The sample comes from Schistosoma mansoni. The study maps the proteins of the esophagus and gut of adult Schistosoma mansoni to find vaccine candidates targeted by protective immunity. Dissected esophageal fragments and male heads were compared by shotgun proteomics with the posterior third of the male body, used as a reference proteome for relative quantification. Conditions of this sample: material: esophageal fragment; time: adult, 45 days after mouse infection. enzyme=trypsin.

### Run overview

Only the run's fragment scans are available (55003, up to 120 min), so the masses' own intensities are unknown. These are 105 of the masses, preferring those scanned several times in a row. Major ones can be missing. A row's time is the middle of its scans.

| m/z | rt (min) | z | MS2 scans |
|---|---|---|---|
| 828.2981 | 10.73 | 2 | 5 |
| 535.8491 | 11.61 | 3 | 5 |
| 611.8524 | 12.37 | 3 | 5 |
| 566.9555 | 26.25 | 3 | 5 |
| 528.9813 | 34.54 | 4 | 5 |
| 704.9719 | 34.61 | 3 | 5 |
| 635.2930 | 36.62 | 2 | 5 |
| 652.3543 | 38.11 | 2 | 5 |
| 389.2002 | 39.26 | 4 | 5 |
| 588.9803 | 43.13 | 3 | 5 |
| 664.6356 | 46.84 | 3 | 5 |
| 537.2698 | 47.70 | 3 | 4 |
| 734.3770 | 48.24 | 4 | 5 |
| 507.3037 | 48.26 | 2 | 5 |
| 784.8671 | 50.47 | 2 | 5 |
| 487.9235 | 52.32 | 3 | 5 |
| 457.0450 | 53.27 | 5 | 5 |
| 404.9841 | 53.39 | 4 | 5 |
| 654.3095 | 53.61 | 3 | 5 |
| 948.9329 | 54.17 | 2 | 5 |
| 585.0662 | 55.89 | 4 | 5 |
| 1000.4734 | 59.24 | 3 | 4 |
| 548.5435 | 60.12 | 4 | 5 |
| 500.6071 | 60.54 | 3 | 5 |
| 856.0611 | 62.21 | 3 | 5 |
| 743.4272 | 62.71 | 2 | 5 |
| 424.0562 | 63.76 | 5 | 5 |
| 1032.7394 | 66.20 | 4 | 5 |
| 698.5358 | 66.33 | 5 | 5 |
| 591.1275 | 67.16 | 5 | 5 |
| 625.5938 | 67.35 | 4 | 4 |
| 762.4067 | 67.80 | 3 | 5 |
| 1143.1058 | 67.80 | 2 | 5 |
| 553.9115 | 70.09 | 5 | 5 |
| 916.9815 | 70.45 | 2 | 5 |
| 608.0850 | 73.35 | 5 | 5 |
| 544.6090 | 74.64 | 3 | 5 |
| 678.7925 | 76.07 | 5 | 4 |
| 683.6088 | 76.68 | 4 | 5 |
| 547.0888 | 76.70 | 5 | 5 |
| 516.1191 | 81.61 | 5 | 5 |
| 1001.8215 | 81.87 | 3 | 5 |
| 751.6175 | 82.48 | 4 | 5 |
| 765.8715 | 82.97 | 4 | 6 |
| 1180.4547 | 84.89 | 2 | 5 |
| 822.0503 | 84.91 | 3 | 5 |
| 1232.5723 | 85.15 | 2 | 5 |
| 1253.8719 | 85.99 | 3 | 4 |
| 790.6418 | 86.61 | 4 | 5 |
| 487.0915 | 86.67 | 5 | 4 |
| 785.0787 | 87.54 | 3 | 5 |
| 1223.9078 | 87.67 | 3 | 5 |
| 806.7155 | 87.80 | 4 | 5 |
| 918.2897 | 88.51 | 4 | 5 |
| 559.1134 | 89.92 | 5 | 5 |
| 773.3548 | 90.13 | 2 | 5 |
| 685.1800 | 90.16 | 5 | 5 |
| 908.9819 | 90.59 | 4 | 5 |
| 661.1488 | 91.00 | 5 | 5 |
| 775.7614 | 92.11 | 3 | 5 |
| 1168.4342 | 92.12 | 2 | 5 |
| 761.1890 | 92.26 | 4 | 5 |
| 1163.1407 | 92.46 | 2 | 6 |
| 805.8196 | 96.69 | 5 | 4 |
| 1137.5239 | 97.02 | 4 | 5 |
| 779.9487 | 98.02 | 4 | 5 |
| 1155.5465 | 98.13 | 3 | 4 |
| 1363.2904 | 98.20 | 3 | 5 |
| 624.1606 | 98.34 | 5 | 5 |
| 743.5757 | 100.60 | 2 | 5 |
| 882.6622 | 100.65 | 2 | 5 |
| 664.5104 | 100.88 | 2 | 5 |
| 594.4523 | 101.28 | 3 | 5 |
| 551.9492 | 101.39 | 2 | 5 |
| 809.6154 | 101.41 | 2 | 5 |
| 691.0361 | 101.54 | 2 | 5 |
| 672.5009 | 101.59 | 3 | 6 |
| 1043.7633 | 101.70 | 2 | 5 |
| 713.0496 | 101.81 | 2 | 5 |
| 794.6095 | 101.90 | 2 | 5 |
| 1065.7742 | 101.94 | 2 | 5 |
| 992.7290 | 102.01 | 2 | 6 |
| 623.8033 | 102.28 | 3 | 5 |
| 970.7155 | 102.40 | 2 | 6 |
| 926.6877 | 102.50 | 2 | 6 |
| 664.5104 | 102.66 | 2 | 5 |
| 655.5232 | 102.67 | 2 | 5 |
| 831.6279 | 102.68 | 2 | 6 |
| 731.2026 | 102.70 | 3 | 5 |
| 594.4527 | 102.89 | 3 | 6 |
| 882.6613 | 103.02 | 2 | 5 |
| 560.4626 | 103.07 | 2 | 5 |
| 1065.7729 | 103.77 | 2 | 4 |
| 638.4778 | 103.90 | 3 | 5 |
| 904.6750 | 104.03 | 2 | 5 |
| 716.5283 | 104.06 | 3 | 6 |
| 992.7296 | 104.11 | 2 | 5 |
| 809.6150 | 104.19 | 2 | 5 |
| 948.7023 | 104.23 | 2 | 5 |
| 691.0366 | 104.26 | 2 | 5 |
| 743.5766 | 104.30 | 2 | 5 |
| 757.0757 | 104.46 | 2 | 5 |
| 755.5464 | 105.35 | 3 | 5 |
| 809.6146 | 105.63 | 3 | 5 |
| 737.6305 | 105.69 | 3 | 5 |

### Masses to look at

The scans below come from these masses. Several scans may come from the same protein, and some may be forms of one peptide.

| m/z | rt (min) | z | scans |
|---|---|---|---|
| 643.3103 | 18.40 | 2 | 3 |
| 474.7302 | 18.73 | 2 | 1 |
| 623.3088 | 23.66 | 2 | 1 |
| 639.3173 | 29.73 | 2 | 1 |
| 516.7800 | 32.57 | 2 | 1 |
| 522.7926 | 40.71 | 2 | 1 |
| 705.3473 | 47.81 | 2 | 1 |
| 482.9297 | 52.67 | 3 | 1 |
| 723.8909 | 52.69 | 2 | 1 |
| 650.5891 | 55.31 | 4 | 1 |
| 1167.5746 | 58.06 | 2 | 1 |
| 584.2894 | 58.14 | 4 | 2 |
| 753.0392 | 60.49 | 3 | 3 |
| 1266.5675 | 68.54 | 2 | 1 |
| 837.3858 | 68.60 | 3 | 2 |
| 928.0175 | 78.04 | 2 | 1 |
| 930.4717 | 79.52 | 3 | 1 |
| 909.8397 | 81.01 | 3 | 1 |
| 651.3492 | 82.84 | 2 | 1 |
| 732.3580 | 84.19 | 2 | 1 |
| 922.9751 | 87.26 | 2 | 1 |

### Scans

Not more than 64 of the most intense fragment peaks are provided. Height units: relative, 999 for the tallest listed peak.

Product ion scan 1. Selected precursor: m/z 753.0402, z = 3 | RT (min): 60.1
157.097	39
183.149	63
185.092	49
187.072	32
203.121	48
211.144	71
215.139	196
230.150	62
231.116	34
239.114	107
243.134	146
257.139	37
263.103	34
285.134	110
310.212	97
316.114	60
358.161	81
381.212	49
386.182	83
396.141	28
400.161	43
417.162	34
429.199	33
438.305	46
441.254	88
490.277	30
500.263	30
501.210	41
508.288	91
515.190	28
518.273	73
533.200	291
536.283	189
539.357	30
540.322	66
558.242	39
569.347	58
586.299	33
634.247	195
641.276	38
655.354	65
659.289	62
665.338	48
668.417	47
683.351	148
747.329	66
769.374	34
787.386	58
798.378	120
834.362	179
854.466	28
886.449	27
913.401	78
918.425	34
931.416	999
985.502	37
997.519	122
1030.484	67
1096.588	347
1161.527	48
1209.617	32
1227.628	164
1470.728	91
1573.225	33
Possible peptides: {"LEDAETKPIVMVPSITHFDD": "very strong, 99%"}
Source protein: Pyruvate kinase (A0A3Q0KH21)
Identified fragments: 396.141: y3, 533.200: y4, 634.247: y5, 747.329: y6, 834.362: y7, 931.416: y8, 1030.484: y9, 1161.527: y10, 1470.728: y13, 243.134: b2, 358.161: b3, 429.199: b4, 558.242: b5, 659.289: b6, 787.386: b7, 997.519: b9, 1096.588: b10, 1227.628: b11, 515.190: y4-H2O, 913.401: y8-H2O, 641.276: b6-H2O, 769.374: b7-H2O, 1209.617: b11-H2O, 215.139: a2, 157.097: internal-PS-CO, 183.149: internal-PI-CO, 185.092: internal-PS, 187.072: internal-DA, 203.121: internal-VM-CO, 211.144: internal-PI, 230.150: internal-TK, 231.116: internal-VM, 239.114: internal-TH, 257.139: internal-HF-CO, 263.103: internal-FD, 285.134: internal-HF, 310.212: internal-PIV, 316.114: internal-EDA, 386.182: internal-THF, 400.161: internal-HFD, 417.162: internal-DAET, 438.305: internal-KPIV, 441.254: internal-PIVM, 501.210: internal-THFD, 536.283: internal-PSITH, 540.322: internal-PIVMV, 683.351: internal-PSITHF

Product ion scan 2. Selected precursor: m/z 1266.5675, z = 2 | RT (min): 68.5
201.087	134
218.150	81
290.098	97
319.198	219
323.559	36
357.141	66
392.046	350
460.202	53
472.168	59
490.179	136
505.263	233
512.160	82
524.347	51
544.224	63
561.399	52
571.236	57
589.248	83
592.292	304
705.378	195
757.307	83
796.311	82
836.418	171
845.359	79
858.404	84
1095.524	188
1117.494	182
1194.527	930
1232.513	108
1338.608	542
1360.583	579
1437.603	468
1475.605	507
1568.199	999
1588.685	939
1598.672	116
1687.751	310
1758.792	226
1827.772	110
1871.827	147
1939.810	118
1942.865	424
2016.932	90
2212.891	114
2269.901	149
Possible peptides: {"AESSDVANAVLDGADC[Carbamidomethyl]VMLSGETAK + a sodium ion in place of a proton (+21.982 Da) (site open)": "strong, 90%"}
Source protein: Pyruvate kinase (A0A3Q0KH21)
Identified fragments: 218.150: y2, 319.198: y3, 505.263: y5, 592.292: y6, 705.378: y7, 836.418: y8, 1095.524: y10, 1232.513: y11, 1360.583: y13, 1475.605: y14, 1588.685: y15, 1687.751: y16, 1758.792: y17, 201.087: b2, 490.179: b5, 589.248: b6, 845.359: b9, 1437.603: b15, 1827.772: b18, 357.141: b4-H2O, 472.168: b5-H2O, 571.236: b6-H2O, 757.307: b8-NH3, 290.098: internal-SSD

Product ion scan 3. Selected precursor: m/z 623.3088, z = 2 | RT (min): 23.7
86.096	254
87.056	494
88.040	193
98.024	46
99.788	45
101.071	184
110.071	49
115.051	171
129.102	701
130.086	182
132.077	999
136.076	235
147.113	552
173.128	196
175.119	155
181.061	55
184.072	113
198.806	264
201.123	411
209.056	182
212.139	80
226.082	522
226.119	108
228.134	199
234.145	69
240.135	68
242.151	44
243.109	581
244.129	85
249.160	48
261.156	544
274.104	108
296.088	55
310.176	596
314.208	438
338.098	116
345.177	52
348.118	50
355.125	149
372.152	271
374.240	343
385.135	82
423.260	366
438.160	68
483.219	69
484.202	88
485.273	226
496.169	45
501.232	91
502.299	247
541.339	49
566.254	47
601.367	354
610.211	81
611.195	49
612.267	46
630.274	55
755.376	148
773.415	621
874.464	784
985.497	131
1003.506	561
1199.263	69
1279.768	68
Possible peptides: {"NQETGDVQINK": "very strong, 99%"}
Source protein: arginine--tRNA ligase (A0A3Q0KM63)
Identified fragments: 147.113: y1, 261.156: y2, 374.240: y3, 502.299: y4, 601.367: y5, 773.415: y7, 874.464: y8, 1003.506: y9, 243.109: b2, 372.152: b3, 129.102: y1-H2O, 130.086: y1-NH3, 244.129: y2-NH3, 485.273: y4-NH3, 985.497: y9-H2O, 226.082: b2-NH3, 355.125: b3-NH3, 87.056: a1, 228.134: internal-VQ, 242.151: internal-QI, 274.104: internal-TGD, 86.096: immonium L/I, 88.040: immonium D, 101.071: immonium Q

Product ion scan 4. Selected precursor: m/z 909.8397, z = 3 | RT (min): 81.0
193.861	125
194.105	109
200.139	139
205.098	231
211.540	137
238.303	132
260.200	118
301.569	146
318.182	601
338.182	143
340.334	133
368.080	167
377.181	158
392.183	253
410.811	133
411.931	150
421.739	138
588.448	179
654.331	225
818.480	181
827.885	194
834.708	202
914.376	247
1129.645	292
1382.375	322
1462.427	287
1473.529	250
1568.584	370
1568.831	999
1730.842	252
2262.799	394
Possible peptides: {"FGLIQDAKLPDASLETPIATILWSK": "weak, 60%"}
Source protein: IST1 homolog (G4M074), if the peptide is right
Identified fragments: 818.480: y7, 1129.645: y10, 205.098: b2, 318.182: b3

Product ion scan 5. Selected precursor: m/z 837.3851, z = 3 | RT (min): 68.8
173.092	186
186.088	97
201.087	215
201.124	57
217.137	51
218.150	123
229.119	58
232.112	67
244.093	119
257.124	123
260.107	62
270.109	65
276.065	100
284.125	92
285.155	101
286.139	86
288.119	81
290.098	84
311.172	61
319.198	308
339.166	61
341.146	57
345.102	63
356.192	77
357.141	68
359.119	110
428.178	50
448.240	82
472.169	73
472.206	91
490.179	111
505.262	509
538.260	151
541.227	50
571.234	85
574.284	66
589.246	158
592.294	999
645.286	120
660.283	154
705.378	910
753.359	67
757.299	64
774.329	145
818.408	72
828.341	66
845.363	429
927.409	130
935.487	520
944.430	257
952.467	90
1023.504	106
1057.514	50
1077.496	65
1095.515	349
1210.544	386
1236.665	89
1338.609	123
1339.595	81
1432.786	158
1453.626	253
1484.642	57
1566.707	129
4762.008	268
Against scan 2, this peptide measures about 21.99 Da lighter. The peaks in common include that scan's b6, b9, y2, y3, y5, y6, y7 and y10. Moved by the same mass: scan 2's y11 to 1210.544, y13 to 1338.609, y14 to 1453.626, y15 to 1566.707.
Possible peptides: {"AESSDVANAVLDGADC[Carbamidomethyl]VMLSGETAK": "very strong, 99%"}
Source protein: Pyruvate kinase (A0A3Q0KH21)
Identified fragments: 218.150: y2, 319.198: y3, 448.240: y4, 505.262: y5, 592.294: y6, 705.378: y7, 935.487: y9, 1095.515: y10, 1210.544: y11, 1338.609: y13, 1453.626: y14, 1566.707: y15, 201.087: b2, 288.119: b3, 490.179: b5, 589.246: b6, 660.283: b7, 774.329: b8, 845.363: b9, 944.430: b10, 1057.514: b11, 201.124: y2-NH3, 574.284: y6-H2O, 818.408: y8-H2O, 270.109: b3-H2O, 357.141: b4-H2O, 472.169: b5-H2O, 571.234: b6-H2O, 757.299: b8-NH3, 828.341: b9-NH3, 927.409: b10-NH3, 173.092: a2, 186.088: internal-AN, 229.119: internal-LD, 232.112: internal-C[Carbamidomethyl]V-CO, 244.093: internal-DGA, 257.124: internal-ANA, 260.107: internal-C[Carbamidomethyl]V, 276.065: internal-DC[Carbamidomethyl], 285.155: internal-VAN, 286.139: internal-DVA, 290.098: internal-SSD, 356.192: internal-VANA, 359.119: internal-DGAD

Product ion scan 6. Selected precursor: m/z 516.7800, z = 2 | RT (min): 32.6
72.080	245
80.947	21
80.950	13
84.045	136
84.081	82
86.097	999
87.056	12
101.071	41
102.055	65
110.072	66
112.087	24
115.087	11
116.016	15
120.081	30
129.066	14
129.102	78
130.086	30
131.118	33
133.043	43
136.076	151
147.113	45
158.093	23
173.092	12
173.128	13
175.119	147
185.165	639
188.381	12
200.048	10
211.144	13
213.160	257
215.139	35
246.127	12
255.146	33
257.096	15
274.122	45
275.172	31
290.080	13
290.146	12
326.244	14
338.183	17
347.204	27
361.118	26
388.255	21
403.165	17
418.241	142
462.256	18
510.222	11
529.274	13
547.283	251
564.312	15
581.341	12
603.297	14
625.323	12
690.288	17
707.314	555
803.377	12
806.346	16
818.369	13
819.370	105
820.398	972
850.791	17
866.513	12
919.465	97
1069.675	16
Possible peptides: {"IVLC[Carbamidomethyl]EATAR": "very strong, 99%"}
Source protein: arginine--tRNA ligase (A0A3Q0KM63)
Identified fragments: 175.119: y1, 347.204: y3, 418.241: y4, 547.283: y5, 707.314: y6, 820.398: y7, 919.465: y8, 213.160: b2, 326.244: b3, 158.093: y1-NH3, 529.274: y5-H2O, 690.288: y6-NH3, 803.377: y7-NH3, 185.165: a2, 173.092: internal-AT, 246.127: internal-LC[Carbamidomethyl]-CO, 274.122: internal-LC[Carbamidomethyl], 290.080: internal-C[Carbamidomethyl]E, 361.118: internal-C[Carbamidomethyl]EA, 403.165: internal-LC[Carbamidomethyl]E, 72.080: immonium V, 84.045: immonium E-H2O, 86.097: immonium L/I, 102.055: immonium E, 112.087: immonium R-NH3, 133.043: immonium C(cam)

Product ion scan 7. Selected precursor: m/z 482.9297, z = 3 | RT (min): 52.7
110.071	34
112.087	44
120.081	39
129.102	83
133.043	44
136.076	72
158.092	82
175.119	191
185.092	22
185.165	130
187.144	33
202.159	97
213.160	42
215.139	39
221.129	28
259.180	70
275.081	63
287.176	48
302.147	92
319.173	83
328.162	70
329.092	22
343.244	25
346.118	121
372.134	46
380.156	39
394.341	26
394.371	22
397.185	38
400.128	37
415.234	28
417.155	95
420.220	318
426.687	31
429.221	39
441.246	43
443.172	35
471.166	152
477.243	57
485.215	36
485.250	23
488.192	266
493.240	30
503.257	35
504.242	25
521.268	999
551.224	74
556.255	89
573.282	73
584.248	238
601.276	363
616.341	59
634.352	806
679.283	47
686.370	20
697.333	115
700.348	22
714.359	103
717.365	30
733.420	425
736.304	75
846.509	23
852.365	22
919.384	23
Possible peptides: {"C[Carbamidomethyl]NAAAIIVITTSGR": "very strong, 99%"}
Source protein: Pyruvate kinase (A0A3Q0KH21)
Identified fragments: 175.119: y1, 319.173: y3, 420.220: y4, 521.268: y5, 634.352: y6, 733.420: y7, 846.509: y8, 275.081: b2, 346.118: b3, 417.155: b4, 488.192: b5, 601.276: b6, 714.359: b7, 158.092: y1-NH3, 302.147: y3-NH3, 503.257: y5-H2O, 504.242: y5-NH3, 616.341: y6-H2O, 329.092: b3-NH3, 400.128: b4-NH3, 471.166: b5-NH3, 584.248: b6-NH3, 697.333: b7-NH3, 133.043: a1, 573.282: a6, 686.370: a7, 185.165: internal-IV-CO, 187.144: internal-IT-CO, 213.160: internal-IV, 215.139: internal-IT, 328.162: internal-NAAA, 112.087: immonium R-NH3

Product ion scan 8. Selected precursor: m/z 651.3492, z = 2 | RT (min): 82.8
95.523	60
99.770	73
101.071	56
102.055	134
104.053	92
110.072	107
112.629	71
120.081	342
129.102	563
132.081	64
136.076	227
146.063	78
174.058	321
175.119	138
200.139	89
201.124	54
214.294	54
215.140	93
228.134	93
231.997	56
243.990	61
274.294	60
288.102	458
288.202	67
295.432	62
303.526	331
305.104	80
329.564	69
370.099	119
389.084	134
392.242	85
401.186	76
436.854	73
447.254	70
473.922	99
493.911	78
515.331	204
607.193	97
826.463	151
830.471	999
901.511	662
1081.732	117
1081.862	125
Possible peptides: {"[Acetyl]-MNLASIDNILR": "very strong, 99%"}
Source protein: Ribosomal RNA-processing protein 40 (A0A5K4F1R8)
Identified fragments: 175.119: y1, 288.202: y2, 515.331: y4, 830.471: y7, 901.511: y8, 174.058: b1, 288.102: b2, 401.186: b3, 146.063: a1, 200.139: internal-NL-CO, 201.124: internal-SI, 228.134: internal-NL, 104.053: immonium M

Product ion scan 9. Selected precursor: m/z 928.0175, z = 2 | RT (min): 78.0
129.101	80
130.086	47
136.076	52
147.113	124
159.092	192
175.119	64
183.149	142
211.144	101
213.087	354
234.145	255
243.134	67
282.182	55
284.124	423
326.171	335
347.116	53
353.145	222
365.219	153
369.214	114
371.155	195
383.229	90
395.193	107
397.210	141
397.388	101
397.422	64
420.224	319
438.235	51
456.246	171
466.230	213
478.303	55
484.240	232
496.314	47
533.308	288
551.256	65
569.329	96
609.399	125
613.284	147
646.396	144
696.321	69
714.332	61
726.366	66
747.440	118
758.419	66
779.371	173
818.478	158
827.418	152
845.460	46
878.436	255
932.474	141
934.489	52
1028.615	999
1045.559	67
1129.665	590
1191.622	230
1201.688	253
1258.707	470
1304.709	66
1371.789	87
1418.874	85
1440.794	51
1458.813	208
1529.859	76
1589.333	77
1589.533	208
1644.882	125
Possible peptides: {"LPDASLETPIATILWSK": "very strong, 99%"}
Source protein: IST1 homolog (G4M074)
Identified fragments: 147.113: y1, 234.145: y2, 420.224: y3, 533.308: y4, 646.396: y5, 747.440: y6, 818.478: y7, 1028.615: y9, 1129.665: y10, 1258.707: y11, 1371.789: y12, 1458.813: y13, 1529.859: y14, 1644.882: y15, 211.144: b2, 326.171: b3, 397.210: b4, 484.240: b5, 726.366: b7, 827.418: b8, 129.101: y1-H2O, 130.086: y1-NH3, 466.230: b5-H2O, 1191.622: b12-H2O, 1304.709: b13-H2O, 183.149: a2, 369.214: a4, 456.246: a5, 213.087: internal-PD, 243.134: internal-LE, 282.182: internal-PIA, 284.124: internal-PDA, 371.155: internal-PDAS, 383.229: internal-TPIA, 496.314: internal-PIATI, 609.399: internal-PIATIL, 613.284: internal-PDASLE, 159.092: immonium W

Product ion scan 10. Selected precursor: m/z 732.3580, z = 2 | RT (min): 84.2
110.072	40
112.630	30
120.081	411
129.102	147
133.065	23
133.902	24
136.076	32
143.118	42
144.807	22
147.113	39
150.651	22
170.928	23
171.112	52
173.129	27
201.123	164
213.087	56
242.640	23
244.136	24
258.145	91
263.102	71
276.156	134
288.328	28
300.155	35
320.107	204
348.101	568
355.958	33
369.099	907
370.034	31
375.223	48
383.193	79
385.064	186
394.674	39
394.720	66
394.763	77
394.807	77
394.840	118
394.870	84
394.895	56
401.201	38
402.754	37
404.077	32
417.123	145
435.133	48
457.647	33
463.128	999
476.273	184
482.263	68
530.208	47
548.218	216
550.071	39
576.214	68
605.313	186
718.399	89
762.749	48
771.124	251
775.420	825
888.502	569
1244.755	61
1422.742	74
Possible peptides: {"C[Pyro-carbamidomethyl]GFDILGIETVEK": "moderate, 70%"}
Source protein: arginine--tRNA ligase (A0A3Q0KM63), if the peptide is right
Identified fragments: 147.113: y1, 276.156: y2, 375.223: y3, 476.273: y4, 605.313: y5, 718.399: y6, 775.420: y7, 888.502: y8, 348.101: b3, 463.128: b4, 576.214: b5, 129.102: y1-H2O, 258.145: y2-H2O, 320.107: a3, 435.133: a4, 548.218: a5, 143.118: internal-LG-CO, 171.112: internal-LG, 173.129: internal-TV-CO, 201.123: internal-TV, 263.102: internal-FD, 300.155: internal-GIE, 401.201: internal-GIET, 120.081: immonium F

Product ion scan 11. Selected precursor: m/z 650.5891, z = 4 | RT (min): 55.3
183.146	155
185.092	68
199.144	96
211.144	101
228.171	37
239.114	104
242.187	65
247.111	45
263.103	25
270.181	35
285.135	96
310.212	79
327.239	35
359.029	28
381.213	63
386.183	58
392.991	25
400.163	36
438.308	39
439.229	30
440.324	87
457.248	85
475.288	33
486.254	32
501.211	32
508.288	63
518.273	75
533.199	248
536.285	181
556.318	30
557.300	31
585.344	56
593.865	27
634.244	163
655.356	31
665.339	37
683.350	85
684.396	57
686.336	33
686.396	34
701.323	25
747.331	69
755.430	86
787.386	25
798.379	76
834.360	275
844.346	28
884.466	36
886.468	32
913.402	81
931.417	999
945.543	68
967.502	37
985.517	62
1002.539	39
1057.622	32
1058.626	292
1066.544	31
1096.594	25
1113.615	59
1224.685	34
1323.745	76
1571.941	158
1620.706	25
Against scan 1, this peptide measures about 342.23 Da heavier. Shared peaks include scan 1's y4, y5, y6, y7 and y8.
Possible peptides: {"VVKLEDAETKPIVM[Oxidation]VPSITHFDD": "very strong, 99%"}
Source protein: Pyruvate kinase (A0A3Q0KH21)
Identified fragments: 533.199: y4, 634.244: y5, 747.331: y6, 834.360: y7, 931.417: y8, 199.144: b2, 327.239: b3, 440.324: b4, 684.396: b6, 755.430: b7, 884.466: b8, 985.517: b9, 1113.615: b10, 1323.745: b12, 913.402: y8-H2O, 686.336: y12-H2O^2+, 310.212: b3-NH3, 967.502: b9-H2O, 1096.594: b10-NH3, 185.092: internal-PS, 211.144: internal-PI, 228.171: internal-VK, 239.114: internal-TH, 242.187: internal-KL, 247.111: internal-VM[Oxidation], 263.103: internal-FD, 285.135: internal-HF, 386.183: internal-THF, 400.163: internal-HFD, 438.308: internal-KPIV, 439.229: internal-SITH, 457.248: internal-PIVM[Oxidation], 486.254: internal-KLED, 501.211: internal-THFD, 536.285: internal-PSITH, 556.318: internal-PIVM[Oxidation]V, 683.350: internal-PSITHF

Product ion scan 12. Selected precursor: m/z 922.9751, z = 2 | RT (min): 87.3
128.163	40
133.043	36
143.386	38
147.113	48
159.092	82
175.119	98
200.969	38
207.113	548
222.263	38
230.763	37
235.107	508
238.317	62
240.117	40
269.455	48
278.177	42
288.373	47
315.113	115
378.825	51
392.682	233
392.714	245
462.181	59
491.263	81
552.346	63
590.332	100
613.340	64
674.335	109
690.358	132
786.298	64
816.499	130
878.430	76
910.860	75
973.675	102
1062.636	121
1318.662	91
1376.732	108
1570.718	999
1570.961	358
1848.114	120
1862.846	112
Possible peptides: {"SFFSPGC[Carbamidomethyl]FVIIVTGWK": "strong, 90%"}
Source protein: Pyruvate kinase (A0A3Q0KH21)
Identified fragments: 147.113: y1, 491.263: y4, 590.332: y5, 816.499: y7, 1062.636: y9, 1376.732: y12, 235.107: b2, 207.113: a2, 315.113: internal-PGC[Carbamidomethyl], 462.181: internal-PGC[Carbamidomethyl]F, 674.335: internal-PGC[Carbamidomethyl]FVI, 133.043: immonium C(cam), 159.092: immonium W

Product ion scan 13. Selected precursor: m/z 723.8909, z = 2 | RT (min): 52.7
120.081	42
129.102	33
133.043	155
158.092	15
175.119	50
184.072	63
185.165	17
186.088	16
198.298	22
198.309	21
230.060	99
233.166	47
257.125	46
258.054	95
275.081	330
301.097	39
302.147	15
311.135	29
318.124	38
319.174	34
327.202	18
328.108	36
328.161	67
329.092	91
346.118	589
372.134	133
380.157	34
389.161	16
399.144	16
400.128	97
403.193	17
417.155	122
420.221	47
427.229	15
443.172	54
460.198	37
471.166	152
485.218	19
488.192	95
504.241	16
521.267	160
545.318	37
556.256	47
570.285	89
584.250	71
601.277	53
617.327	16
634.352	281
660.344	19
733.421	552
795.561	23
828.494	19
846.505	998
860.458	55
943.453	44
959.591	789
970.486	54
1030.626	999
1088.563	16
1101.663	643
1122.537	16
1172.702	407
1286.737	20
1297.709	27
The same neutral mass as scan 7, in a different charge state and at about the same time. Recurring here: that scan's b6, y1, y3, y4, y5, y6, y7 and y8.
Possible peptides: {"C[Carbamidomethyl]NAAAIIVITTSGR": "very strong, 99%"}
Source protein: Pyruvate kinase (A0A3Q0KH21)
Identified fragments: 175.119: y1, 319.174: y3, 420.221: y4, 521.267: y5, 634.352: y6, 733.421: y7, 846.505: y8, 959.591: y9, 1030.626: y10, 1101.663: y11, 1172.702: y12, 1286.737: y13, 275.081: b2, 346.118: b3, 417.155: b4, 488.192: b5, 601.277: b6, 158.092: y1-NH3, 302.147: y3-NH3, 403.193: y4-NH3, 504.241: y5-NH3, 617.327: y6-NH3, 828.494: y8-H2O, 258.054: b2-NH3, 328.108: b3-H2O, 329.092: b3-NH3, 399.144: b4-H2O, 400.128: b4-NH3, 471.166: b5-NH3, 584.250: b6-NH3, 133.043: a1, 318.124: a3, 389.161: a4, 460.198: a5, 186.088: internal-NA, 257.125: internal-NAA, 327.202: internal-AAAI, 328.161: internal-NAAA

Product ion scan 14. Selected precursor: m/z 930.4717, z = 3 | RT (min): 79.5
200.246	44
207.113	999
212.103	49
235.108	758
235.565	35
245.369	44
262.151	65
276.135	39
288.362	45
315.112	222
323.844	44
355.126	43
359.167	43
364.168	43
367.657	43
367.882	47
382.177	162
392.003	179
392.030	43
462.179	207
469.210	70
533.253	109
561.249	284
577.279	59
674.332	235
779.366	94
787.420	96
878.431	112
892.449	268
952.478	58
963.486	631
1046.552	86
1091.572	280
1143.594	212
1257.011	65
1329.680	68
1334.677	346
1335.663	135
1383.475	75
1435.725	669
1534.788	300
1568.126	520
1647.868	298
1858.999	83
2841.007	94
Compared with scan 12, this peptide measures about 944.46 Da heavier. Shared peaks include scan 12's b2. Moved by the same mass: scan 12's y1 to 1091.572 (y11 here), y4 to 1435.725 (y14 here), y5 to 1534.788 (y15 here).
Possible peptides: {"SFFSPGC[Carbamidomethyl]FVIIVTGWKAGSGSTNTLR": "strong, 90%"}
Source protein: Pyruvate kinase (A0A3Q0KH21)
Identified fragments: 892.449: y9, 963.486: y10, 1091.572: y11, 1334.677: y13, 1435.725: y14, 1534.788: y15, 1647.868: y16, 235.108: b2, 382.177: b3, 469.210: b4, 364.168: b3-H2O, 207.113: a2, 315.112: internal-PGC[Carbamidomethyl], 462.179: internal-PGC[Carbamidomethyl]F, 561.249: internal-PGC[Carbamidomethyl]FV, 674.332: internal-PGC[Carbamidomethyl]FVI

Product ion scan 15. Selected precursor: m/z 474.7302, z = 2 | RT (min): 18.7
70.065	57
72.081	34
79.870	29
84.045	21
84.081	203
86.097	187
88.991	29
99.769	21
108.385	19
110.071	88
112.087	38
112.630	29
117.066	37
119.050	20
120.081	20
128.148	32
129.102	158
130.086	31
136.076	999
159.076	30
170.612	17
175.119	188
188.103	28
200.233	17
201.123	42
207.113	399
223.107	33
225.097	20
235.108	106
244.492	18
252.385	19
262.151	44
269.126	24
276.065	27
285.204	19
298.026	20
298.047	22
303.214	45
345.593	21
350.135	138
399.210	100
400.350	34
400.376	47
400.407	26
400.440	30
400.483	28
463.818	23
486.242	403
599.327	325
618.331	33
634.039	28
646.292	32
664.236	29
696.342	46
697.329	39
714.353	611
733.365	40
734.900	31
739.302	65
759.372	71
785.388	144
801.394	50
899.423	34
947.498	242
Possible peptides: {"YADLSHSR": "very strong, 99%"}
Source protein: arginine--tRNA ligase (A0A3Q0KM63)
Identified fragments: 175.119: y1, 262.151: y2, 399.210: y3, 486.242: y4, 599.327: y5, 714.353: y6, 785.388: y7, 235.108: b2, 350.135: b3, 696.342: y6-H2O, 697.329: y6-NH3, 207.113: a2, 201.123: internal-LS, 225.097: internal-SH, 86.097: immonium L/I, 110.071: immonium H, 112.087: immonium R-NH3, 136.076: immonium Y

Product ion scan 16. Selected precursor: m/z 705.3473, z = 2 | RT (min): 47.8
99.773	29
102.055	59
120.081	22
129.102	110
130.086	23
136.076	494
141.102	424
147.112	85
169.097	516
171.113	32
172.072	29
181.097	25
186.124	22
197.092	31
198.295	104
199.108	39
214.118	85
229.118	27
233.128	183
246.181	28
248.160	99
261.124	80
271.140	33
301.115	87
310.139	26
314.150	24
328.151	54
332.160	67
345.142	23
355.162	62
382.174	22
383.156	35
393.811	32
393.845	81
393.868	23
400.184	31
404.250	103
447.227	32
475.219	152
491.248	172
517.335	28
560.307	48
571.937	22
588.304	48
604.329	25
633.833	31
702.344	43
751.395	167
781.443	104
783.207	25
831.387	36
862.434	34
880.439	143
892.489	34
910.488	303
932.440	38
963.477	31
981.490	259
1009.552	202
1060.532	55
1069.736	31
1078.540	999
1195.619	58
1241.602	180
Possible peptides: {"APYPTEFINETK": "strong, 90%"}
Source protein: IST1 homolog (G4M074)
Identified fragments: 147.112: y1, 248.160: y2, 491.248: y4, 604.329: y5, 751.395: y6, 880.439: y7, 981.490: y8, 1078.540: y9, 1241.602: y10, 169.097: b2, 332.160: b3, 129.102: y1-H2O, 130.086: y1-NH3, 862.434: y7-H2O, 963.477: y8-H2O, 1060.532: y9-H2O, 314.150: b3-H2O, 141.102: a2, 171.113: internal-PT-CO, 181.097: internal-PT-H2O, 199.108: internal-PT, 233.128: internal-PY-CO, 261.124: internal-PY, 310.139: internal-PTE-H2O, 328.151: internal-PTE, 345.142: internal-NET, 475.219: internal-PTEF, 588.304: internal-PTEFI, 702.344: internal-PTEFIN, 102.055: immonium E, 120.081: immonium F, 136.076: immonium Y
Looks chimeric with: VNGEVETYISAVK (2+), giving 214.118: b2, 246.181: y2, 271.140: b3, 400.184: b4, 404.250: y4, 517.335: y5, 781.443: y7, 910.488: y8, 1009.552: y9, 1195.619: y11

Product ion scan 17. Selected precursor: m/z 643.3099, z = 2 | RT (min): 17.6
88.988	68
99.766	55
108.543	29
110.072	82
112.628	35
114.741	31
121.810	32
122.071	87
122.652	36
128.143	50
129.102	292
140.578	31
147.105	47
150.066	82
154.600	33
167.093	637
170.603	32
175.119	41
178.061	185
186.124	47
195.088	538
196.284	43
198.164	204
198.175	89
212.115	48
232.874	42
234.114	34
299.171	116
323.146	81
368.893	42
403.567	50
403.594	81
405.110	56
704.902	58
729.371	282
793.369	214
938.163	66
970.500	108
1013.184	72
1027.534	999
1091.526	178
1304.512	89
Possible peptides: no reliable match

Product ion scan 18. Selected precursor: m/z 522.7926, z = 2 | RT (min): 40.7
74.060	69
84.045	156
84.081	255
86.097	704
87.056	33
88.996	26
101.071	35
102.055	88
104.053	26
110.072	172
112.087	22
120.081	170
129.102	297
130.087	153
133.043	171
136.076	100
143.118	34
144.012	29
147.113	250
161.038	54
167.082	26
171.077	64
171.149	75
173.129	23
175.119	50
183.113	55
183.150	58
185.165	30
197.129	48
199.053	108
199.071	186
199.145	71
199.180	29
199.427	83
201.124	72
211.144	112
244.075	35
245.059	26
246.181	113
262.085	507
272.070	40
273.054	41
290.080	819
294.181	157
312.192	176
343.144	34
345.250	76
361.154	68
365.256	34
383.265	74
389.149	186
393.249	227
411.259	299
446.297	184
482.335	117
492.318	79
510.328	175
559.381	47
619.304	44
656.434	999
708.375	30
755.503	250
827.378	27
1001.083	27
Possible peptides: {"C[Carbamidomethyl]EVPLTVVK": "very strong, 99%"}
Source protein: arginine--tRNA ligase (A0A3Q0KM63)
Identified fragments: 147.113: y1, 246.181: y2, 345.250: y3, 446.297: y4, 559.381: y5, 656.434: y6, 755.503: y7, 290.080: b2, 389.149: b3, 129.102: y1-H2O, 130.087: y1-NH3, 272.070: b2-H2O, 133.043: a1, 262.085: a2, 361.154: a3, 171.149: internal-VV-CO, 173.129: internal-TV-CO, 183.113: internal-TV-H2O, 183.150: internal-PL-CO, 197.129: internal-VP, 199.145: internal-VV, 201.124: internal-TV, 211.144: internal-PL, 294.181: internal-PLT-H2O, 312.192: internal-PLT, 411.259: internal-VPLT, 510.328: internal-PLTVV, 74.060: immonium T, 84.045: immonium E-H2O, 84.081: immonium K-NH3, 86.097: immonium L/I, 102.055: immonium E

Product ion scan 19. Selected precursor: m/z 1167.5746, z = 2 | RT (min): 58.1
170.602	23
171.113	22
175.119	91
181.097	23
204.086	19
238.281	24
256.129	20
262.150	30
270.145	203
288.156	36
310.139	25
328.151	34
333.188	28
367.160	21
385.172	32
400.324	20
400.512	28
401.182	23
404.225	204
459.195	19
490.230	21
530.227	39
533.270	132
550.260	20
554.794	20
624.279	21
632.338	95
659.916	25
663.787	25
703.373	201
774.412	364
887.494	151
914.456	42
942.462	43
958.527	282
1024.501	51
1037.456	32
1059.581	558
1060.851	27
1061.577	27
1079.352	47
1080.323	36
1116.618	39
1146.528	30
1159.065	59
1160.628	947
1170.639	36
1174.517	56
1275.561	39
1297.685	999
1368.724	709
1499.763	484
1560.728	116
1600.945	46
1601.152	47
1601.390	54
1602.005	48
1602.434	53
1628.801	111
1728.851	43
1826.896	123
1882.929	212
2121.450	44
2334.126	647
Possible peptides: {"SSLYGPTEMAHTTAIAAVEAASR": "very strong, 99%"}
Source protein: Pyruvate kinase (A0A3Q0KH21)
Identified fragments: 175.119: y1, 262.150: y2, 333.188: y3, 404.225: y4, 533.270: y5, 632.338: y6, 703.373: y7, 774.412: y8, 887.494: y9, 958.527: y10, 1059.581: y11, 1160.628: y12, 1297.685: y13, 1368.724: y14, 1499.763: y15, 1628.801: y16, 1826.896: y18, 942.462: y19^2+, 288.156: b3, 1037.456: b10, 1174.517: b11, 1275.561: b12, 1560.728: b15, 270.145: b3-H2O, 490.230: b5-H2O, 1146.528: a11, 1159.065: precursor-NH3^2+, 2334.126: precursor, 171.113: internal-AV, 256.129: internal-GPT, 310.139: internal-PTE-H2O, 328.151: internal-PTE, 385.172: internal-GPTE, 530.227: internal-PTEMA

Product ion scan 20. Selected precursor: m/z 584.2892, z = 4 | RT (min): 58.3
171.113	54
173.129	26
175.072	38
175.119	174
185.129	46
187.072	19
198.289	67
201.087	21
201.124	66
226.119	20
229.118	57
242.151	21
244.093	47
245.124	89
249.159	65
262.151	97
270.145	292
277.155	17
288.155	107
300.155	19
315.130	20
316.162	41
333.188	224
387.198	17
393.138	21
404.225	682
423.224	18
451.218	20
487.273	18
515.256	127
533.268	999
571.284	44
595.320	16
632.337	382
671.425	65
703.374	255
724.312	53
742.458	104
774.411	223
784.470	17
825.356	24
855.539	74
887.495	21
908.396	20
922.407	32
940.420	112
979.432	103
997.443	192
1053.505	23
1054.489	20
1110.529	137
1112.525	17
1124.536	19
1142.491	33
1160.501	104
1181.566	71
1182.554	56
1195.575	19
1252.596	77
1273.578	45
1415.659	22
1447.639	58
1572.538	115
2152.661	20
The same neutral mass as scan 19, in a different charge state and at about the same time. Shared peaks include that scan's y2, y3, y4, y5, y6, y7, y8 and y9.
Possible peptides: {"SSLYGPTEMAHTTAIAAVEAASR": "very strong, 99%"}
Source protein: Pyruvate kinase (A0A3Q0KH21)
Identified fragments: 175.119: y1, 262.151: y2, 333.188: y3, 404.225: y4, 533.268: y5, 632.337: y6, 703.374: y7, 774.411: y8, 887.495: y9, 175.072: b2, 288.155: b3, 451.218: b4, 245.124: y2-NH3, 316.162: y3-NH3, 387.198: y4-NH3, 515.256: y5-H2O, 270.145: b3-H2O, 423.224: a4, 171.113: internal-AV, 173.129: internal-SL-CO, 185.129: internal-AI, 201.087: internal-EA, 201.124: internal-SL, 229.118: internal-VE, 242.151: internal-AAV, 249.159: internal-LY-CO, 277.155: internal-LY, 300.155: internal-AVE

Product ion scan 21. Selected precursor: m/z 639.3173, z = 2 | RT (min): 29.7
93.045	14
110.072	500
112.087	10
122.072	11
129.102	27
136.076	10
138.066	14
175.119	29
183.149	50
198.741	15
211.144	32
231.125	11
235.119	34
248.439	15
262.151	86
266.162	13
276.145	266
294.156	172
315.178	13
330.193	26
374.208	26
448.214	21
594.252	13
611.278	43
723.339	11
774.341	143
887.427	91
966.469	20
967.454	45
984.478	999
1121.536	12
Possible peptides: {"GVHPIYYGESR": "very strong, 99%"}
Source protein: Pyruvate kinase (A0A3Q0KH21)
Identified fragments: 175.119: y1, 262.151: y2, 448.214: y4, 611.278: y5, 774.341: y6, 984.478: y8, 1121.536: y9, 294.156: b3, 594.252: y5-NH3, 966.469: y8-H2O, 967.454: y8-NH3, 276.145: b3-H2O, 129.102: a2, 266.162: a3, 183.149: internal-PI-CO, 211.144: internal-PI, 235.119: internal-HP, 374.208: internal-PIY, 723.339: internal-PIYYGE, 110.072: immonium H, 112.087: immonium R-NH3, 136.076: immonium Y

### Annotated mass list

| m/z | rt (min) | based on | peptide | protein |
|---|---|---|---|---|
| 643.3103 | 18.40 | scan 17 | unlabelled | - |
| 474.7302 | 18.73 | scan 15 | YADLSHSR | arginine--tRNA ligase (A0A3Q0KM63) |
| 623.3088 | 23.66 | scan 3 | NQETGDVQINK | arginine--tRNA ligase (A0A3Q0KM63) |
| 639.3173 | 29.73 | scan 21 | GVHPIYYGESR | Pyruvate kinase (A0A3Q0KH21) |
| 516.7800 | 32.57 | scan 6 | IVLC[Carbamidomethyl]EATAR | arginine--tRNA ligase (A0A3Q0KM63) |
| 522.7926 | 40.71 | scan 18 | C[Carbamidomethyl]EVPLTVVK | arginine--tRNA ligase (A0A3Q0KM63) |
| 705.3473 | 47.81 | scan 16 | APYPTEFINETK | IST1 homolog (G4M074) |
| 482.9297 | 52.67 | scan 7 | C[Carbamidomethyl]NAAAIIVITTSGR | Pyruvate kinase (A0A3Q0KH21) |
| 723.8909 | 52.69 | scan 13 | C[Carbamidomethyl]NAAAIIVITTSGR | Pyruvate kinase (A0A3Q0KH21) |
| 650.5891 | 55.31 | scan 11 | VVKLEDAETKPIVM[Oxidation]VPSITHFDD | Pyruvate kinase (A0A3Q0KH21) |
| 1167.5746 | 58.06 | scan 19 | SSLYGPTEMAHTTAIAAVEAASR | Pyruvate kinase (A0A3Q0KH21) |
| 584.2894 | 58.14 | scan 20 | SSLYGPTEMAHTTAIAAVEAASR | Pyruvate kinase (A0A3Q0KH21) |
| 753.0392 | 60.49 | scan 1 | LEDAETKPIVMVPSITHFDD | Pyruvate kinase (A0A3Q0KH21) |
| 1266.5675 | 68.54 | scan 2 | AESSDVANAVLDGADC[Carbamidomethyl]VMLSGETAK with a sodium ion in place of a proton (+21.982 Da) (unlocalised) | Pyruvate kinase (A0A3Q0KH21) |
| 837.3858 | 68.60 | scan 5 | AESSDVANAVLDGADC[Carbamidomethyl]VMLSGETAK | Pyruvate kinase (A0A3Q0KH21) |
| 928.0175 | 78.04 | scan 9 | LPDASLETPIATILWSK | IST1 homolog (G4M074) |
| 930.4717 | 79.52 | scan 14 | SFFSPGC[Carbamidomethyl]FVIIVTGWKAGSGSTNTLR | Pyruvate kinase (A0A3Q0KH21) |
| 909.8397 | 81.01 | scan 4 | FGLIQDAKLPDASLETPIATILWSK (uncertain) | IST1 homolog (G4M074), if the peptide is right |
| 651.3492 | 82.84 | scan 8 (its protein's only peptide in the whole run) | [Acetyl]-MNLASIDNILR | Ribosomal RNA-processing protein 40 (A0A5K4F1R8) (rests on one peptide) |
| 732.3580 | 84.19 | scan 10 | C[Pyro-carbamidomethyl]GFDILGIETVEK (uncertain) | arginine--tRNA ligase (A0A3Q0KM63), if the peptide is right |
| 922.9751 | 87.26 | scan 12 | SFFSPGC[Carbamidomethyl]FVIIVTGWK | Pyruvate kinase (A0A3Q0KH21) |

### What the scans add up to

- Scans 1, 2, 5, 7, 11, 12, 13, 14, 19, 20 and 21: 8 peptides of Pyruvate kinase (A0A3Q0KH21). These scans cover residues 355-379, 412-448, 480-490 and 513-561 of its 561 residues.
- Scans 3, 6, 15 and 18: 4 peptides of arginine--tRNA ligase (A0A3Q0KM63). These scans cover residues 172-180, 308-315, 424-434 and 437-445 of its 462 residues. Scan 10 may belong here too.
- Scans 9 and 16: 2 peptides of IST1 homolog (G4M074). These scans cover residues 91-107 and 228-239 of its 337 residues. Scan 4 may belong here too.